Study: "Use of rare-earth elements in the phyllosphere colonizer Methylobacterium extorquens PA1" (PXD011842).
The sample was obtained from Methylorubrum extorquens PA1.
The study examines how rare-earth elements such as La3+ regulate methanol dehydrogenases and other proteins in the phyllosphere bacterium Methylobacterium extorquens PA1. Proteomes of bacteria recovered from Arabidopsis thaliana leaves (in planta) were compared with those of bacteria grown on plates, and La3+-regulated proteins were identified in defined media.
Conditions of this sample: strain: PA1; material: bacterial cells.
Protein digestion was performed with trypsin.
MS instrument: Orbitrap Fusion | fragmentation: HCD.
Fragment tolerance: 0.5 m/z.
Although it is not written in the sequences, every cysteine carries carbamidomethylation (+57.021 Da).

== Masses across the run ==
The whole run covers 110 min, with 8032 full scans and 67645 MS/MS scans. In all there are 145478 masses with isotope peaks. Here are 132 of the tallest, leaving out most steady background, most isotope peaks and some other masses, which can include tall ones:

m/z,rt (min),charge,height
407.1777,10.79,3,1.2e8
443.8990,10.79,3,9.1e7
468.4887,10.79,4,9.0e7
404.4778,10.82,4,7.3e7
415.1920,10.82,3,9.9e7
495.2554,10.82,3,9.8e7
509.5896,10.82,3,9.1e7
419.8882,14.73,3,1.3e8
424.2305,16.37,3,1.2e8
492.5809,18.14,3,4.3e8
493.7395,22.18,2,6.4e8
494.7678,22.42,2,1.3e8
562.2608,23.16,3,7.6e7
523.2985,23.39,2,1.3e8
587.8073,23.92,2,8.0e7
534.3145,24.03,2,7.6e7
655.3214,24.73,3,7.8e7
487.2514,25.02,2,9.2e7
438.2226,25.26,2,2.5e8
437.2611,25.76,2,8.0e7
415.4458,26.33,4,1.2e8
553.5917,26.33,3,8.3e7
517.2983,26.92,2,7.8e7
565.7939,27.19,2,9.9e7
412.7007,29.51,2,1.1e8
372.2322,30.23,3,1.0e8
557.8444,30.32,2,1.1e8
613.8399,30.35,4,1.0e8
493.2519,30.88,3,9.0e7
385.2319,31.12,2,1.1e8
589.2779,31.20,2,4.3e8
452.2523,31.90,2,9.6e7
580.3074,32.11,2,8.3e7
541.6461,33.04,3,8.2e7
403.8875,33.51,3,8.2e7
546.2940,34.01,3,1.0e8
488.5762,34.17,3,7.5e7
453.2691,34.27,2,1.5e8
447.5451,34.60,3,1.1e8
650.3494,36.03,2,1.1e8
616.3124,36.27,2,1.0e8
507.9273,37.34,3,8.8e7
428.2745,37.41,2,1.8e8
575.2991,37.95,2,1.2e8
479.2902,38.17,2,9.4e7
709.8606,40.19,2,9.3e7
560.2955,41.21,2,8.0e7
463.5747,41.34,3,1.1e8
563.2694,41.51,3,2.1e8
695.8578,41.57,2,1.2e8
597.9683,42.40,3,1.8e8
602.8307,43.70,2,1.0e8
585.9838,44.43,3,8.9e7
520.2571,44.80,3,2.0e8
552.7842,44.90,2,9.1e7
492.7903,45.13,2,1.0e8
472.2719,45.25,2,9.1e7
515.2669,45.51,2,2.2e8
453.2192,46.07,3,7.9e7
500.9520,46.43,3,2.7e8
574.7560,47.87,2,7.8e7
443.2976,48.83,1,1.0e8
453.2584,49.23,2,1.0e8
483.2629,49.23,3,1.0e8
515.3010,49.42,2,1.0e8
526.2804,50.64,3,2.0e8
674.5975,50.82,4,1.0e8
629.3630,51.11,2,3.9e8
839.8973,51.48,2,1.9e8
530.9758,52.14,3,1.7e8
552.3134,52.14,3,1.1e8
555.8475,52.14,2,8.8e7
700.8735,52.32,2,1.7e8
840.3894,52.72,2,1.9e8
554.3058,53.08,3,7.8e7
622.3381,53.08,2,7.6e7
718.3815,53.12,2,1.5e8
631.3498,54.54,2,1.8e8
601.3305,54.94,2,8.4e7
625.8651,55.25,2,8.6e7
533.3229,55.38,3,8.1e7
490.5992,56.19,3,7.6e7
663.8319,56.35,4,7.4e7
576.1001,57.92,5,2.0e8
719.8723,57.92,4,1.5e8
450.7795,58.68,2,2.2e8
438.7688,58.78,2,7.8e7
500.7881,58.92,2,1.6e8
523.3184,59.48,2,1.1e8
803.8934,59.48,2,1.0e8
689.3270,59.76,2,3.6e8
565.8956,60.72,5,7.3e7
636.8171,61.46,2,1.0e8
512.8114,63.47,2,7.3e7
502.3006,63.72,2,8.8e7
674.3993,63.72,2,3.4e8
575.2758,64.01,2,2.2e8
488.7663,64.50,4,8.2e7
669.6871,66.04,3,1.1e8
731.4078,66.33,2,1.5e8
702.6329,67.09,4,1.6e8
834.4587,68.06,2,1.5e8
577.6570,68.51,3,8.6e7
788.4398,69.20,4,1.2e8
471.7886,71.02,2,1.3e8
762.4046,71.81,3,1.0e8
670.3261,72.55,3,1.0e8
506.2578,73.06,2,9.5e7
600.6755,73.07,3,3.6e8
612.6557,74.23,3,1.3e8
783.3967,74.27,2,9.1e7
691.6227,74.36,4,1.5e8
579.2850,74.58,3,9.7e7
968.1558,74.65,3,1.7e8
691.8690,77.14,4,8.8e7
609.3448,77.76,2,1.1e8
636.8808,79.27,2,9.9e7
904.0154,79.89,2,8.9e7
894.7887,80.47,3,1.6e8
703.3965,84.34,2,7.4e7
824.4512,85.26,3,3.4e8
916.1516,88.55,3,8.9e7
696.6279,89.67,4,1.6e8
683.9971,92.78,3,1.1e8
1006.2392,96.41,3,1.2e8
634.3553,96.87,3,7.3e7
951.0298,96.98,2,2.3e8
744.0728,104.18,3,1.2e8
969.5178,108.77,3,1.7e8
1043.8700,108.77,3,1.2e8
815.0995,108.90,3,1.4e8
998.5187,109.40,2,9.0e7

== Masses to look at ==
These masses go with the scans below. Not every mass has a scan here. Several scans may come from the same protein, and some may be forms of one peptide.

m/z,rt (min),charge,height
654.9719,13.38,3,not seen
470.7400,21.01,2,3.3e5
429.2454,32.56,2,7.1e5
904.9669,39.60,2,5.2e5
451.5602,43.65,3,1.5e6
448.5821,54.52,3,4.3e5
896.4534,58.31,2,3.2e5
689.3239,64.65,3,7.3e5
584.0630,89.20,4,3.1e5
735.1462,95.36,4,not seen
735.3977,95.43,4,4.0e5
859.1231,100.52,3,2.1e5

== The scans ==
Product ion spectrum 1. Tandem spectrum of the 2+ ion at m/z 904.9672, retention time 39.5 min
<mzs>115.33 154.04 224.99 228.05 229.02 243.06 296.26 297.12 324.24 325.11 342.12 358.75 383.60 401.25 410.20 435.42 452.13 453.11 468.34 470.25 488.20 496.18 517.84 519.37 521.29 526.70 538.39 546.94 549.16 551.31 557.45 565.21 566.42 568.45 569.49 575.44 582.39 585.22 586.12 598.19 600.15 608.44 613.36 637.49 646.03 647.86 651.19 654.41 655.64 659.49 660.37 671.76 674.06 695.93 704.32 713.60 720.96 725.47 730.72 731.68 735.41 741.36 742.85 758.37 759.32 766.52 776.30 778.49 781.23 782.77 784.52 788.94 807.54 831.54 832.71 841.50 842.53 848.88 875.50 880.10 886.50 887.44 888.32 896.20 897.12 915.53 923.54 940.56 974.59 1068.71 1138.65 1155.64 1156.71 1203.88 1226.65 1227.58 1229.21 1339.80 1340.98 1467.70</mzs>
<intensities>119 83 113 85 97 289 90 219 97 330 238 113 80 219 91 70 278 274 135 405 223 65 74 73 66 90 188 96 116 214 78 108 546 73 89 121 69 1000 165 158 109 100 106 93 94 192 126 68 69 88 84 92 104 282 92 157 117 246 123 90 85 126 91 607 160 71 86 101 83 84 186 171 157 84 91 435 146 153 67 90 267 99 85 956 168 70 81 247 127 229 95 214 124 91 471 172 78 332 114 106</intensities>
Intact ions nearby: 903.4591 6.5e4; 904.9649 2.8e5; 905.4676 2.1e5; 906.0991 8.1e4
Likeliest peptide: QNVQIASGAVGAQPSPER [confident]
Interpreted peaks:
b2-H2O: 224.99
b2: 243.06
b3-H2O: 324.24
b3-NH3: 325.11
b3: 342.12
y3: 401.25
b4-H2O: 452.13
b4: 470.25
y4: 488.20
b5-H2O: 565.21
b5-NH3: 566.42
y5-NH3: 568.45
y5: 585.22
y5 iso1: 586.12
b6-NH3: 637.49
b6: 654.41
y6 or a7: 713.60
b7: 741.36
y7-H2O: 766.52
y7: 784.52
y8: 841.50
y8 iso1: 842.53
parent-H2O^2: 896.20
y9-NH3: 923.54
y9: 940.56
y11: 1068.71
y12: 1155.64
y12 iso1: 1156.71
y13: 1226.65
y13 iso1: 1227.58
y14: 1339.80
y14 iso1: 1340.98
y15: 1467.70

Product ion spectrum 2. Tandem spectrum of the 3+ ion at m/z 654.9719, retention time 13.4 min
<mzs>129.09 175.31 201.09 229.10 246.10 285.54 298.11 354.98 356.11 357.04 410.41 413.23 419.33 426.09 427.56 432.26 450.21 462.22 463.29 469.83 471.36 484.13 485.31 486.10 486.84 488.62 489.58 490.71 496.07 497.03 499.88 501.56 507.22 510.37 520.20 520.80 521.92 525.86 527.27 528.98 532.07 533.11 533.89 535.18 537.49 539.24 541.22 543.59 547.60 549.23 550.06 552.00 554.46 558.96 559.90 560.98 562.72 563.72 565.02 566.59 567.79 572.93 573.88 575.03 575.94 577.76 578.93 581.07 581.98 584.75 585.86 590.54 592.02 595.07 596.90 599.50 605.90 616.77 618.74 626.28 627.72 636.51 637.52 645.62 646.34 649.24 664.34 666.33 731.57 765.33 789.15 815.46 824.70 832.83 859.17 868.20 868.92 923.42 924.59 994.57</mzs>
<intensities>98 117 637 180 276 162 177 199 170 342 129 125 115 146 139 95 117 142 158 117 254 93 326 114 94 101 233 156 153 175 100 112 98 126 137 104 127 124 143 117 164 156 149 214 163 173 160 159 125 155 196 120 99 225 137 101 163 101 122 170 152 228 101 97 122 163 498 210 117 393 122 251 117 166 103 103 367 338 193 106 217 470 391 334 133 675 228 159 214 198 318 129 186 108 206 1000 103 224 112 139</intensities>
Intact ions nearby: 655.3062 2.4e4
Likeliest peptide: DLSADKTTHAGTESSSEAR [confident]
Interpreted peaks:
y1: 175.31
a2: 201.09
y2: 246.10
y4 or y9^2: 462.22
b9^2: 485.31
y5 or b11^2: 549.23
y11^2: 566.59
y12^2 or y18^3: 616.77
y6: 636.51
parent-H2O^3: 649.24
y14^2 or b7: 731.57
y7: 765.33
y15^2: 789.15
y16^2: 824.70
y17^2: 868.20
y9: 923.42
y10: 994.57

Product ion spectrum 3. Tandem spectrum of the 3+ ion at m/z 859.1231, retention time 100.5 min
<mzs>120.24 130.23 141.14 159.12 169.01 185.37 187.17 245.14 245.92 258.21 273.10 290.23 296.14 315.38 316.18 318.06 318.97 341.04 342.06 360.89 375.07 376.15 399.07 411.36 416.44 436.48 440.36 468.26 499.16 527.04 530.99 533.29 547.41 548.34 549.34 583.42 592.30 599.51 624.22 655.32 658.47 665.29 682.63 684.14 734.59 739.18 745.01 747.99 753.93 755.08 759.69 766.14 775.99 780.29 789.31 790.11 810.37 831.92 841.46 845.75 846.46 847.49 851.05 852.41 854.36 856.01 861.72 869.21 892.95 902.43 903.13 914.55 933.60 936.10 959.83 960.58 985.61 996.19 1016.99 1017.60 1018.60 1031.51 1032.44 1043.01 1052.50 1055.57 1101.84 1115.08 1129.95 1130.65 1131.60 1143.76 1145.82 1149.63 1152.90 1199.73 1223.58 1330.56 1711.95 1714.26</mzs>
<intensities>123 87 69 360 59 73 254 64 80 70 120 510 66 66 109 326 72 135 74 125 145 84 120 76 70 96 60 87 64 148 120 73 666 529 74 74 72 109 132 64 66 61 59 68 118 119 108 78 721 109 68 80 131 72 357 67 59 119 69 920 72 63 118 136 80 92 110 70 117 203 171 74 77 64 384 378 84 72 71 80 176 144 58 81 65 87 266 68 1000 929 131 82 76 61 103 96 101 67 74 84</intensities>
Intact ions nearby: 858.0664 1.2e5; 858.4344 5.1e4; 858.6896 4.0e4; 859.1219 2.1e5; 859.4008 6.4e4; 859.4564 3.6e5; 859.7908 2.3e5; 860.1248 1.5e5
Likeliest peptide: MWGPADDILAPVRPAPLIDPFQR [confident]
Interpreted peaks:
imm(F): 120.24
imm(W): 159.12
a2: 290.23
b2: 318.06
b3: 375.07
y4: 547.41
y11^2: 655.32
y20^3: 734.59
y13^2: 753.93
y14^2: 789.31
y15^2: 845.75
y16-H2O^2 or b17-NH3^2: 892.95
y16^2: 902.43
y17^2: 959.83
y8: 985.61
y18^2: 1016.99
y21^2: 1129.95

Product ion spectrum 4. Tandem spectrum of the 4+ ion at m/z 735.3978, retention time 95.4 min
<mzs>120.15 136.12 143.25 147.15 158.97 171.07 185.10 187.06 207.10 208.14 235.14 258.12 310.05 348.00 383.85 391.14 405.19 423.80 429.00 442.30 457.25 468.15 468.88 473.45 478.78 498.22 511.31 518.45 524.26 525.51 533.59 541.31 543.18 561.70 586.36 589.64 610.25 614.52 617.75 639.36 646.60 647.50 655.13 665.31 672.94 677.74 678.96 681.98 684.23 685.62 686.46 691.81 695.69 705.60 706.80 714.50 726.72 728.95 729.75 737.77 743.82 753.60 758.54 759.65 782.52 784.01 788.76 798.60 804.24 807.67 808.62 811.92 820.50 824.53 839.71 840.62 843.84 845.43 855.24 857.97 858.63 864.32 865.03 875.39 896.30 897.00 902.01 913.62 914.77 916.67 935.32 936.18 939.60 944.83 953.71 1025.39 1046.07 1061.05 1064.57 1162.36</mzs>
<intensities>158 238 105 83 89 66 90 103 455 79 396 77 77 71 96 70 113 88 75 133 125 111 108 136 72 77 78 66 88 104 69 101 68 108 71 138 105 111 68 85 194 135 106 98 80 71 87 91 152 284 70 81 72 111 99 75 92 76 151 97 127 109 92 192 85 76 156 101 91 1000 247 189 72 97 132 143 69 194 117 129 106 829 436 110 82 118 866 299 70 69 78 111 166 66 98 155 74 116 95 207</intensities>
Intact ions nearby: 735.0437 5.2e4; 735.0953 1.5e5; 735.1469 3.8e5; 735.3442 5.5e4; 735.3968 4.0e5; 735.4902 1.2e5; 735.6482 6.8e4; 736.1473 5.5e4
Likeliest peptide: AYLGLGSNIGDKAAMLAGAVEHLAATPGIR as its M+1 isotope [confident]
Interpreted peaks:
imm(Y): 136.12
a2: 207.10
b2: 235.14
b3: 348.00
b4: 405.19
y4: 442.30
b5: 518.45
y5: 543.18
y6: 614.52
y12^2: 617.75
y13^2: 646.60
y14^2: 681.98
b16^2 or y24^3: 788.76
y8: 798.60
y16^2: 804.24
y25^3: 807.67
y17^2: 839.71
y27^3: 864.32
b27^3: 865.03
y28^3: 902.01
y21^2: 1025.39
y10: 1064.57

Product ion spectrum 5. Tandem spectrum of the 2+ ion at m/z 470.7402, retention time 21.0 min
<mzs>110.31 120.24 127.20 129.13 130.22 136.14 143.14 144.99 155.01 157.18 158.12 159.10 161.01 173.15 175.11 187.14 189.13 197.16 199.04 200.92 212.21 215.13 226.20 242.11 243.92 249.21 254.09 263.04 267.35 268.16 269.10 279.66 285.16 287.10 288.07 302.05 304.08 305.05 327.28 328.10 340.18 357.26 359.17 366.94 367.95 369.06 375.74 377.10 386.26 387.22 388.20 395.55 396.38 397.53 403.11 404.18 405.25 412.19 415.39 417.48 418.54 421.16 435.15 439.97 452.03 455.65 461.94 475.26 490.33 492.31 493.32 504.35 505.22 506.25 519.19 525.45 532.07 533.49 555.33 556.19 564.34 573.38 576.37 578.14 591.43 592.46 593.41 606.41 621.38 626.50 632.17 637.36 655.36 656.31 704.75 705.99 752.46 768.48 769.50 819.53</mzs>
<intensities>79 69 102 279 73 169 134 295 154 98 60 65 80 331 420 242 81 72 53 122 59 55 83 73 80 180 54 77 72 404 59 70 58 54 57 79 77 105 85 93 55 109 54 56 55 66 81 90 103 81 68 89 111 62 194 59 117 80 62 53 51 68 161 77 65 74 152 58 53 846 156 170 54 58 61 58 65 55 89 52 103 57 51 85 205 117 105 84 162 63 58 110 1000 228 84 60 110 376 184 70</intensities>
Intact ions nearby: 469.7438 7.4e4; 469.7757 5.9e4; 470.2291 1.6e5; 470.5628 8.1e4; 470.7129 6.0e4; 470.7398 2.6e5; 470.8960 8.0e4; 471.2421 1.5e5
Likeliest peptide: ATLYSTER [confident]
Interpreted peaks:
imm(Y): 136.14
y1-H2O: 157.18
b2: 173.15
y1: 175.11
b3-H2O: 268.16
y3: 405.25
parent-H2O^2: 461.94
y4-NH3: 475.26
y4: 492.31
y4 iso1: 493.32
b6: 637.36
y5: 655.36
y5 iso1: 656.31
y6: 768.48
y6 iso1: 769.50

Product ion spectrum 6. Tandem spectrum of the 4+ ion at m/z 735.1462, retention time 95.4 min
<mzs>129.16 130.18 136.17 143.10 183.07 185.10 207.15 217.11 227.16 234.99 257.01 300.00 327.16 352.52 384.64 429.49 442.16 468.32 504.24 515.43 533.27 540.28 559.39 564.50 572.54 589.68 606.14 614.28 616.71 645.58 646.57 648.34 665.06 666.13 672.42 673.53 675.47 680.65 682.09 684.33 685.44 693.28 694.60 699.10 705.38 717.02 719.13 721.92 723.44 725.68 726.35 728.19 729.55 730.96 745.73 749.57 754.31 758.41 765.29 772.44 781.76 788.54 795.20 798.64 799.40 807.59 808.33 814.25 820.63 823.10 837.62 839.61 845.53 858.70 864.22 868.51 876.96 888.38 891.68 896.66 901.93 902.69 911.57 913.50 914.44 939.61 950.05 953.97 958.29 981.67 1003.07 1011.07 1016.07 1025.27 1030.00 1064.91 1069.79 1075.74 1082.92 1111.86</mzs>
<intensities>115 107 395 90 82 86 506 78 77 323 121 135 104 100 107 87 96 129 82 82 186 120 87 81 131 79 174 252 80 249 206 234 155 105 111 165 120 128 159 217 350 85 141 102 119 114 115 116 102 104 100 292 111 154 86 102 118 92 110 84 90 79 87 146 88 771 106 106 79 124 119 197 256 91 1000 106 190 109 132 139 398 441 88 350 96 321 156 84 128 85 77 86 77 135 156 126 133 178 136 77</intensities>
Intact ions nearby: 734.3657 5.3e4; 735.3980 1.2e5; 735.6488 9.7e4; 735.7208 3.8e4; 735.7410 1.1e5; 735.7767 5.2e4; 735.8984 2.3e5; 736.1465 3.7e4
Likeliest peptide: AYLGLGSNIGDKAAMLAGAVEHLAATPGIR [confident]
Interpreted peaks:
imm(Y): 136.17
a2: 207.15
b2-H2O: 217.11
b2: 234.99
y3-H2O: 327.16
y4: 442.16
y6: 614.28
y7: 685.44
y25^3: 807.59
y17^2: 839.61
y27^3: 864.22
y28^3: 901.93
y21-H2O^2: 1016.07
y21^2: 1025.27

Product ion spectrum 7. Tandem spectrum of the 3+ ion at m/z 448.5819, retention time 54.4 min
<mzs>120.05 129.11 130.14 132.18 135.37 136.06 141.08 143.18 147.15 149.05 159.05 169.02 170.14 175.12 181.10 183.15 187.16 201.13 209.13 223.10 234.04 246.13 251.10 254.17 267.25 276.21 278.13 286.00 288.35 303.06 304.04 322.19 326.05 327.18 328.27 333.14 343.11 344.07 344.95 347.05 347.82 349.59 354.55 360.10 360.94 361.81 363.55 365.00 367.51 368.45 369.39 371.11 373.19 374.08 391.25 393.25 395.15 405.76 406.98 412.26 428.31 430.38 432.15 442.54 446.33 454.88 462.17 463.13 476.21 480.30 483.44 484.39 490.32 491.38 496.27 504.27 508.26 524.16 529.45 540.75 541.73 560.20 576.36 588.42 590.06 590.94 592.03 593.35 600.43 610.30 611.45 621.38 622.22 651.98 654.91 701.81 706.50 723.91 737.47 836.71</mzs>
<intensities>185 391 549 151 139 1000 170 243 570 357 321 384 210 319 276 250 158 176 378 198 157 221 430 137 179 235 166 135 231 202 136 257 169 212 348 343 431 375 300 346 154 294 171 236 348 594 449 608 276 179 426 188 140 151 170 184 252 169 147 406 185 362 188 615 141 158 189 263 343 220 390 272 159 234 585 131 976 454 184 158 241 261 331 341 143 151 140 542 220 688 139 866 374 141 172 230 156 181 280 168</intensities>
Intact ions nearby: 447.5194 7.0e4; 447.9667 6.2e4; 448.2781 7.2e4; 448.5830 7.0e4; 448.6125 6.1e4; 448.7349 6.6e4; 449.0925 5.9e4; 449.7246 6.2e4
Likeliest peptide: LHAADLLNYSVK [confident]
Interpreted peaks:
y1-H2O: 129.11
imm(Y): 136.06
y1: 147.15
y2: 246.13
b2: 251.10
b3: 322.19
y3: 333.14
b4: 393.25
parent-H2O^3: 442.54
y8^2: 476.21
a5: 480.30
y4: 496.27
b5: 508.26
y5: 610.30
y5 iso1: 611.45
b6: 621.38
b6 iso1: 622.22

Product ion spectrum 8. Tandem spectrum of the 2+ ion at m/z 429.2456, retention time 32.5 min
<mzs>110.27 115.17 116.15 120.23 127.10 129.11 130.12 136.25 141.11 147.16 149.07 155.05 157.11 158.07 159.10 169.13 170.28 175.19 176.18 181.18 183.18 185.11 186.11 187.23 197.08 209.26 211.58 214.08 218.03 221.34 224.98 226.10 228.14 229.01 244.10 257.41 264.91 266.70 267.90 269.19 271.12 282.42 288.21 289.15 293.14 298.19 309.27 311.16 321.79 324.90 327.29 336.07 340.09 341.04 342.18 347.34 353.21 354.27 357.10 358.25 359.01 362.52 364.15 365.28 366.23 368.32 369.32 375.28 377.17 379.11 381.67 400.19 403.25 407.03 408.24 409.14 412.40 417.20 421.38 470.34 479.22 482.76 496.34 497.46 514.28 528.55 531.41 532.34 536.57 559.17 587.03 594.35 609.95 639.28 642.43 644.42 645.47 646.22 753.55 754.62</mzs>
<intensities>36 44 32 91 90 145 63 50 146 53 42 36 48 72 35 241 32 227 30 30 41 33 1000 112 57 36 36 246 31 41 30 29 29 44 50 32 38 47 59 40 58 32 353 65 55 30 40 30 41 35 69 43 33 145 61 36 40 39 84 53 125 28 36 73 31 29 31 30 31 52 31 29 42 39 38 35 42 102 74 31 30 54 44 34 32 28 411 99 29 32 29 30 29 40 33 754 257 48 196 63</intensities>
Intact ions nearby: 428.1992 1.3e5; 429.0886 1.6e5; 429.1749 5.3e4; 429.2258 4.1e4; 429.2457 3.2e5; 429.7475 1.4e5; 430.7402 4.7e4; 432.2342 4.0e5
Likeliest peptide: NVINEIR [confident]
Interpreted peaks:
y1-H2O: 157.11
y1: 175.19
a2: 186.11
b2: 214.08
y2: 288.21
b3-H2O: 309.27
b3: 327.29
y3: 417.20
y4: 531.41
y4 iso1: 532.34
y5: 644.42
y5 iso1: 645.47

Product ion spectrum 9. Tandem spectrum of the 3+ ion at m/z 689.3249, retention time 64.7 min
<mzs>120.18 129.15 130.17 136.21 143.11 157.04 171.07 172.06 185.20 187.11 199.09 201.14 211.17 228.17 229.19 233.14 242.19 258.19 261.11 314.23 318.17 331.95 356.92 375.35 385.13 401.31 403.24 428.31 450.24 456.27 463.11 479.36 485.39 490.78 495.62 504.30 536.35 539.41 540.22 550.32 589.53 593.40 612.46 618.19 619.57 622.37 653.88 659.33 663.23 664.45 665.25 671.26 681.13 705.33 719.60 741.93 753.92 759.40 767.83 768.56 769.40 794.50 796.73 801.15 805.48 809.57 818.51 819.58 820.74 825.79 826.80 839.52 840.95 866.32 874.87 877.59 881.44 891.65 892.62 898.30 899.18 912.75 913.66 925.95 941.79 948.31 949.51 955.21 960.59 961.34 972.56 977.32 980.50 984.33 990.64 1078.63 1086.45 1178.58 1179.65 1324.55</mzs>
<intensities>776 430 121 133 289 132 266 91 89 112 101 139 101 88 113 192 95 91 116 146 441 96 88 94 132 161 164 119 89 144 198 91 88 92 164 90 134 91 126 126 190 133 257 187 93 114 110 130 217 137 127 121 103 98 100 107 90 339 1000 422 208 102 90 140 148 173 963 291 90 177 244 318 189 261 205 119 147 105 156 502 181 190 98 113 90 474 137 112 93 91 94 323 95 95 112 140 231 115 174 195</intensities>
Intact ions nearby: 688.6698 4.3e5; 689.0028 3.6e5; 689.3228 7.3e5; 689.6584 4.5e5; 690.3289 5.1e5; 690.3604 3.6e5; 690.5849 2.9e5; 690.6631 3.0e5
Likeliest peptide: LGFITPLTHNFCESCNR [confident]
Interpreted peaks:
imm(F): 120.18
a2: 143.11
b2: 171.07
b3: 318.17
b9^2: 490.78
y4: 536.35
y9^2 or b11-H2O^2: 612.46
y11^2: 719.60
y12^2: 767.83
b14^2 or y13-H2O^2: 809.57
y13^2: 818.51
y14^2: 874.87
y15^2: 948.31
y7: 972.56
y16^2: 977.32
b9: 980.50
y8: 1086.45
y10: 1324.55

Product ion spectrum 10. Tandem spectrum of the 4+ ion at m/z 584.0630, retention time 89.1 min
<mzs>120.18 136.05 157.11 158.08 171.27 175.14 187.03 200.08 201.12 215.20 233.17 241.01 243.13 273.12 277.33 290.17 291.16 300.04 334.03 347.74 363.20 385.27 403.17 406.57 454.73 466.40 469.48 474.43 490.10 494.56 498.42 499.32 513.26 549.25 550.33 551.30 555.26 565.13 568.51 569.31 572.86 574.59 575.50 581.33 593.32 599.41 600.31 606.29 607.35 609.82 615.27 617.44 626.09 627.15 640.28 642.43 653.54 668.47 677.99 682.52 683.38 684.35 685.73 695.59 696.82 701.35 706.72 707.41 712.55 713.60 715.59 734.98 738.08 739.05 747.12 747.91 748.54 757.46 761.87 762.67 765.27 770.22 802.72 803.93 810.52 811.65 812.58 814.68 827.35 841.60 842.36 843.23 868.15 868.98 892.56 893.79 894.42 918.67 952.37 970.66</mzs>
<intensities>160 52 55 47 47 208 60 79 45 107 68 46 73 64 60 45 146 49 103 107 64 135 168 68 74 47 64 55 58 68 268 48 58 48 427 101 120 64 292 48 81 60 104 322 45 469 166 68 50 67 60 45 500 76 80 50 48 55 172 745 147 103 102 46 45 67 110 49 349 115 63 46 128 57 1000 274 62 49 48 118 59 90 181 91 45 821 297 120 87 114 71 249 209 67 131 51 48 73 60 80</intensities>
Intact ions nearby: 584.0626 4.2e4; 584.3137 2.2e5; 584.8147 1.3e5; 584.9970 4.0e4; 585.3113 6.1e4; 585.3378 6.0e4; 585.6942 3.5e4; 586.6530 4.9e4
Likeliest peptide: RDLLTLEELDRLCGVFIDR [confident]
Interpreted peaks:
imm(F): 120.18
y1-H2O: 157.11
y1: 175.14
y2-NH3: 273.12
y2: 290.17
b3: 385.27
y3: 403.17
b4 or y12^3: 498.42
y4: 550.33
y4 iso1: 551.30
y9^2: 568.51
b5-H2O: 581.33
b5: 599.41
b5 iso1: 600.31
y10^2: 626.09
b11^2: 677.99
y11^2: 682.52
b6: 712.55
b6 iso1: 713.60
y12-H2O^2: 738.08
y12^2: 747.12
y13^2: 811.65
b13^2: 814.68
b7: 841.60
b14^2: 843.23
y14^2: 868.15
b15^2: 892.56
y15^2: 918.67
b8: 970.66

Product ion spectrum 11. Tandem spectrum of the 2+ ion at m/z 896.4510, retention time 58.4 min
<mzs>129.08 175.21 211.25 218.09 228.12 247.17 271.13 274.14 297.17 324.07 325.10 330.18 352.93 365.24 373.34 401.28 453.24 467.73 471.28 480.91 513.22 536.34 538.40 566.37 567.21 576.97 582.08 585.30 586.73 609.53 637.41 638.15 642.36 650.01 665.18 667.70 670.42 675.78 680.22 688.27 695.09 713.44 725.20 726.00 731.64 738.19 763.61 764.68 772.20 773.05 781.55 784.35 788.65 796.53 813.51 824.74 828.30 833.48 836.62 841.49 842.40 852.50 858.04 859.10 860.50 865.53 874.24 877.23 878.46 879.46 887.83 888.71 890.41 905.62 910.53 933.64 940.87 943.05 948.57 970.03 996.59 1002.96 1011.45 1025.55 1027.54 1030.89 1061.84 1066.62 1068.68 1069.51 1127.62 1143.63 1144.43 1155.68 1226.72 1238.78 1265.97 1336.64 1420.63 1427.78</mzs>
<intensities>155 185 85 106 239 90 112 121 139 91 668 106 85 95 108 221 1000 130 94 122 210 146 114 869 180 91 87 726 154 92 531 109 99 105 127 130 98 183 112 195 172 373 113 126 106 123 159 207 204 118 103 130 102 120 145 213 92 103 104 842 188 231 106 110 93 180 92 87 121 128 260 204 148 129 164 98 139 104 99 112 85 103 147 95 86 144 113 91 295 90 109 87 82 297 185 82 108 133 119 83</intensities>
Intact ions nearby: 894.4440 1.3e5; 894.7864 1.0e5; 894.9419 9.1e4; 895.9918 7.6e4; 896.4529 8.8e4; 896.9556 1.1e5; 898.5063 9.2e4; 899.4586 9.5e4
Against scan 1, the neutral mass is about 17.03 Da lighter. Shared peaks include that scan's y3, y5, y8, y11, y12 and y13. Shifted by that mass: that scan's b3 to 325.10, b4 to 453.24, b6 to 637.41.
Likeliest peptide: [Gln->pyro-Glu]-QNVQIASGAVGAQPSPER [confident]
Interpreted peaks:
y1: 175.21
a3: 297.17
b3: 325.10
y3: 401.28
b4: 453.24
a5: 538.40
b5: 566.37
b5 iso1: 567.21
y5: 585.30
b6: 637.41
y14^2: 670.42
y6: 713.44
b8: 781.55
y7 or y16^2: 784.35
y8: 841.49
y8 iso1: 842.40
b9: 852.50
b10-H2O: 933.64
y10: 1011.45
y11: 1068.68
y11 iso1: 1069.51
y12: 1155.68
y13: 1226.72

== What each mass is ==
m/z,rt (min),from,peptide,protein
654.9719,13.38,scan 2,DLSADKTTHAGTESSSEAR,moaA
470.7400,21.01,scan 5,ATLYSTER,Efflux pump membrane transporter (A0AAX3WC17)
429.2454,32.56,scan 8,NVINEIR,Efflux pump membrane transporter (A0AAX3WC17)
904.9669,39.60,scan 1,QNVQIASGAVGAQPSPER,Efflux pump membrane transporter (A0AAX3WC17)
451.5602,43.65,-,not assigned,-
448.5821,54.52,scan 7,LHAADLLNYSVK,Efflux pump membrane transporter (A0AAX3WC17)
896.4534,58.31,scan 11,[Gln->pyro-Glu]-QNVQIASGAVGAQPSPER,Efflux pump membrane transporter (A0AAX3WC17)
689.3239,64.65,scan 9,LGFITPLTHNFCESCNR,moaA
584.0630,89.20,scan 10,RDLLTLEELDRLCGVFIDR,moaA
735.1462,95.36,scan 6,AYLGLGSNIGDKAAMLAGAVEHLAATPGIR,folK
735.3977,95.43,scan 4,AYLGLGSNIGDKAAMLAGAVEHLAATPGIR as its M+1 isotope,folK
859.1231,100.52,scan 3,MWGPADDILAPVRPAPLIDPFQR,moaA

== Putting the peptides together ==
- Scans 1, 5, 7, 8 and 11: 4 peptides of Efflux pump membrane transporter (KEC54_18315, A0AAX3WC17, Methylorubrum extorquens). These scans cover residues 161-167, 175-182, 210-227 and 776-787 of its 1054 residues.
- Scans 2, 3, 9 and 10: 4 peptides of GTP 3',8-cyclase (moaA, A0A2N9AQZ0, Methylorubrum extorquens). These scans cover residues 3-44, 75-93 and 279-295 of its 365 residues.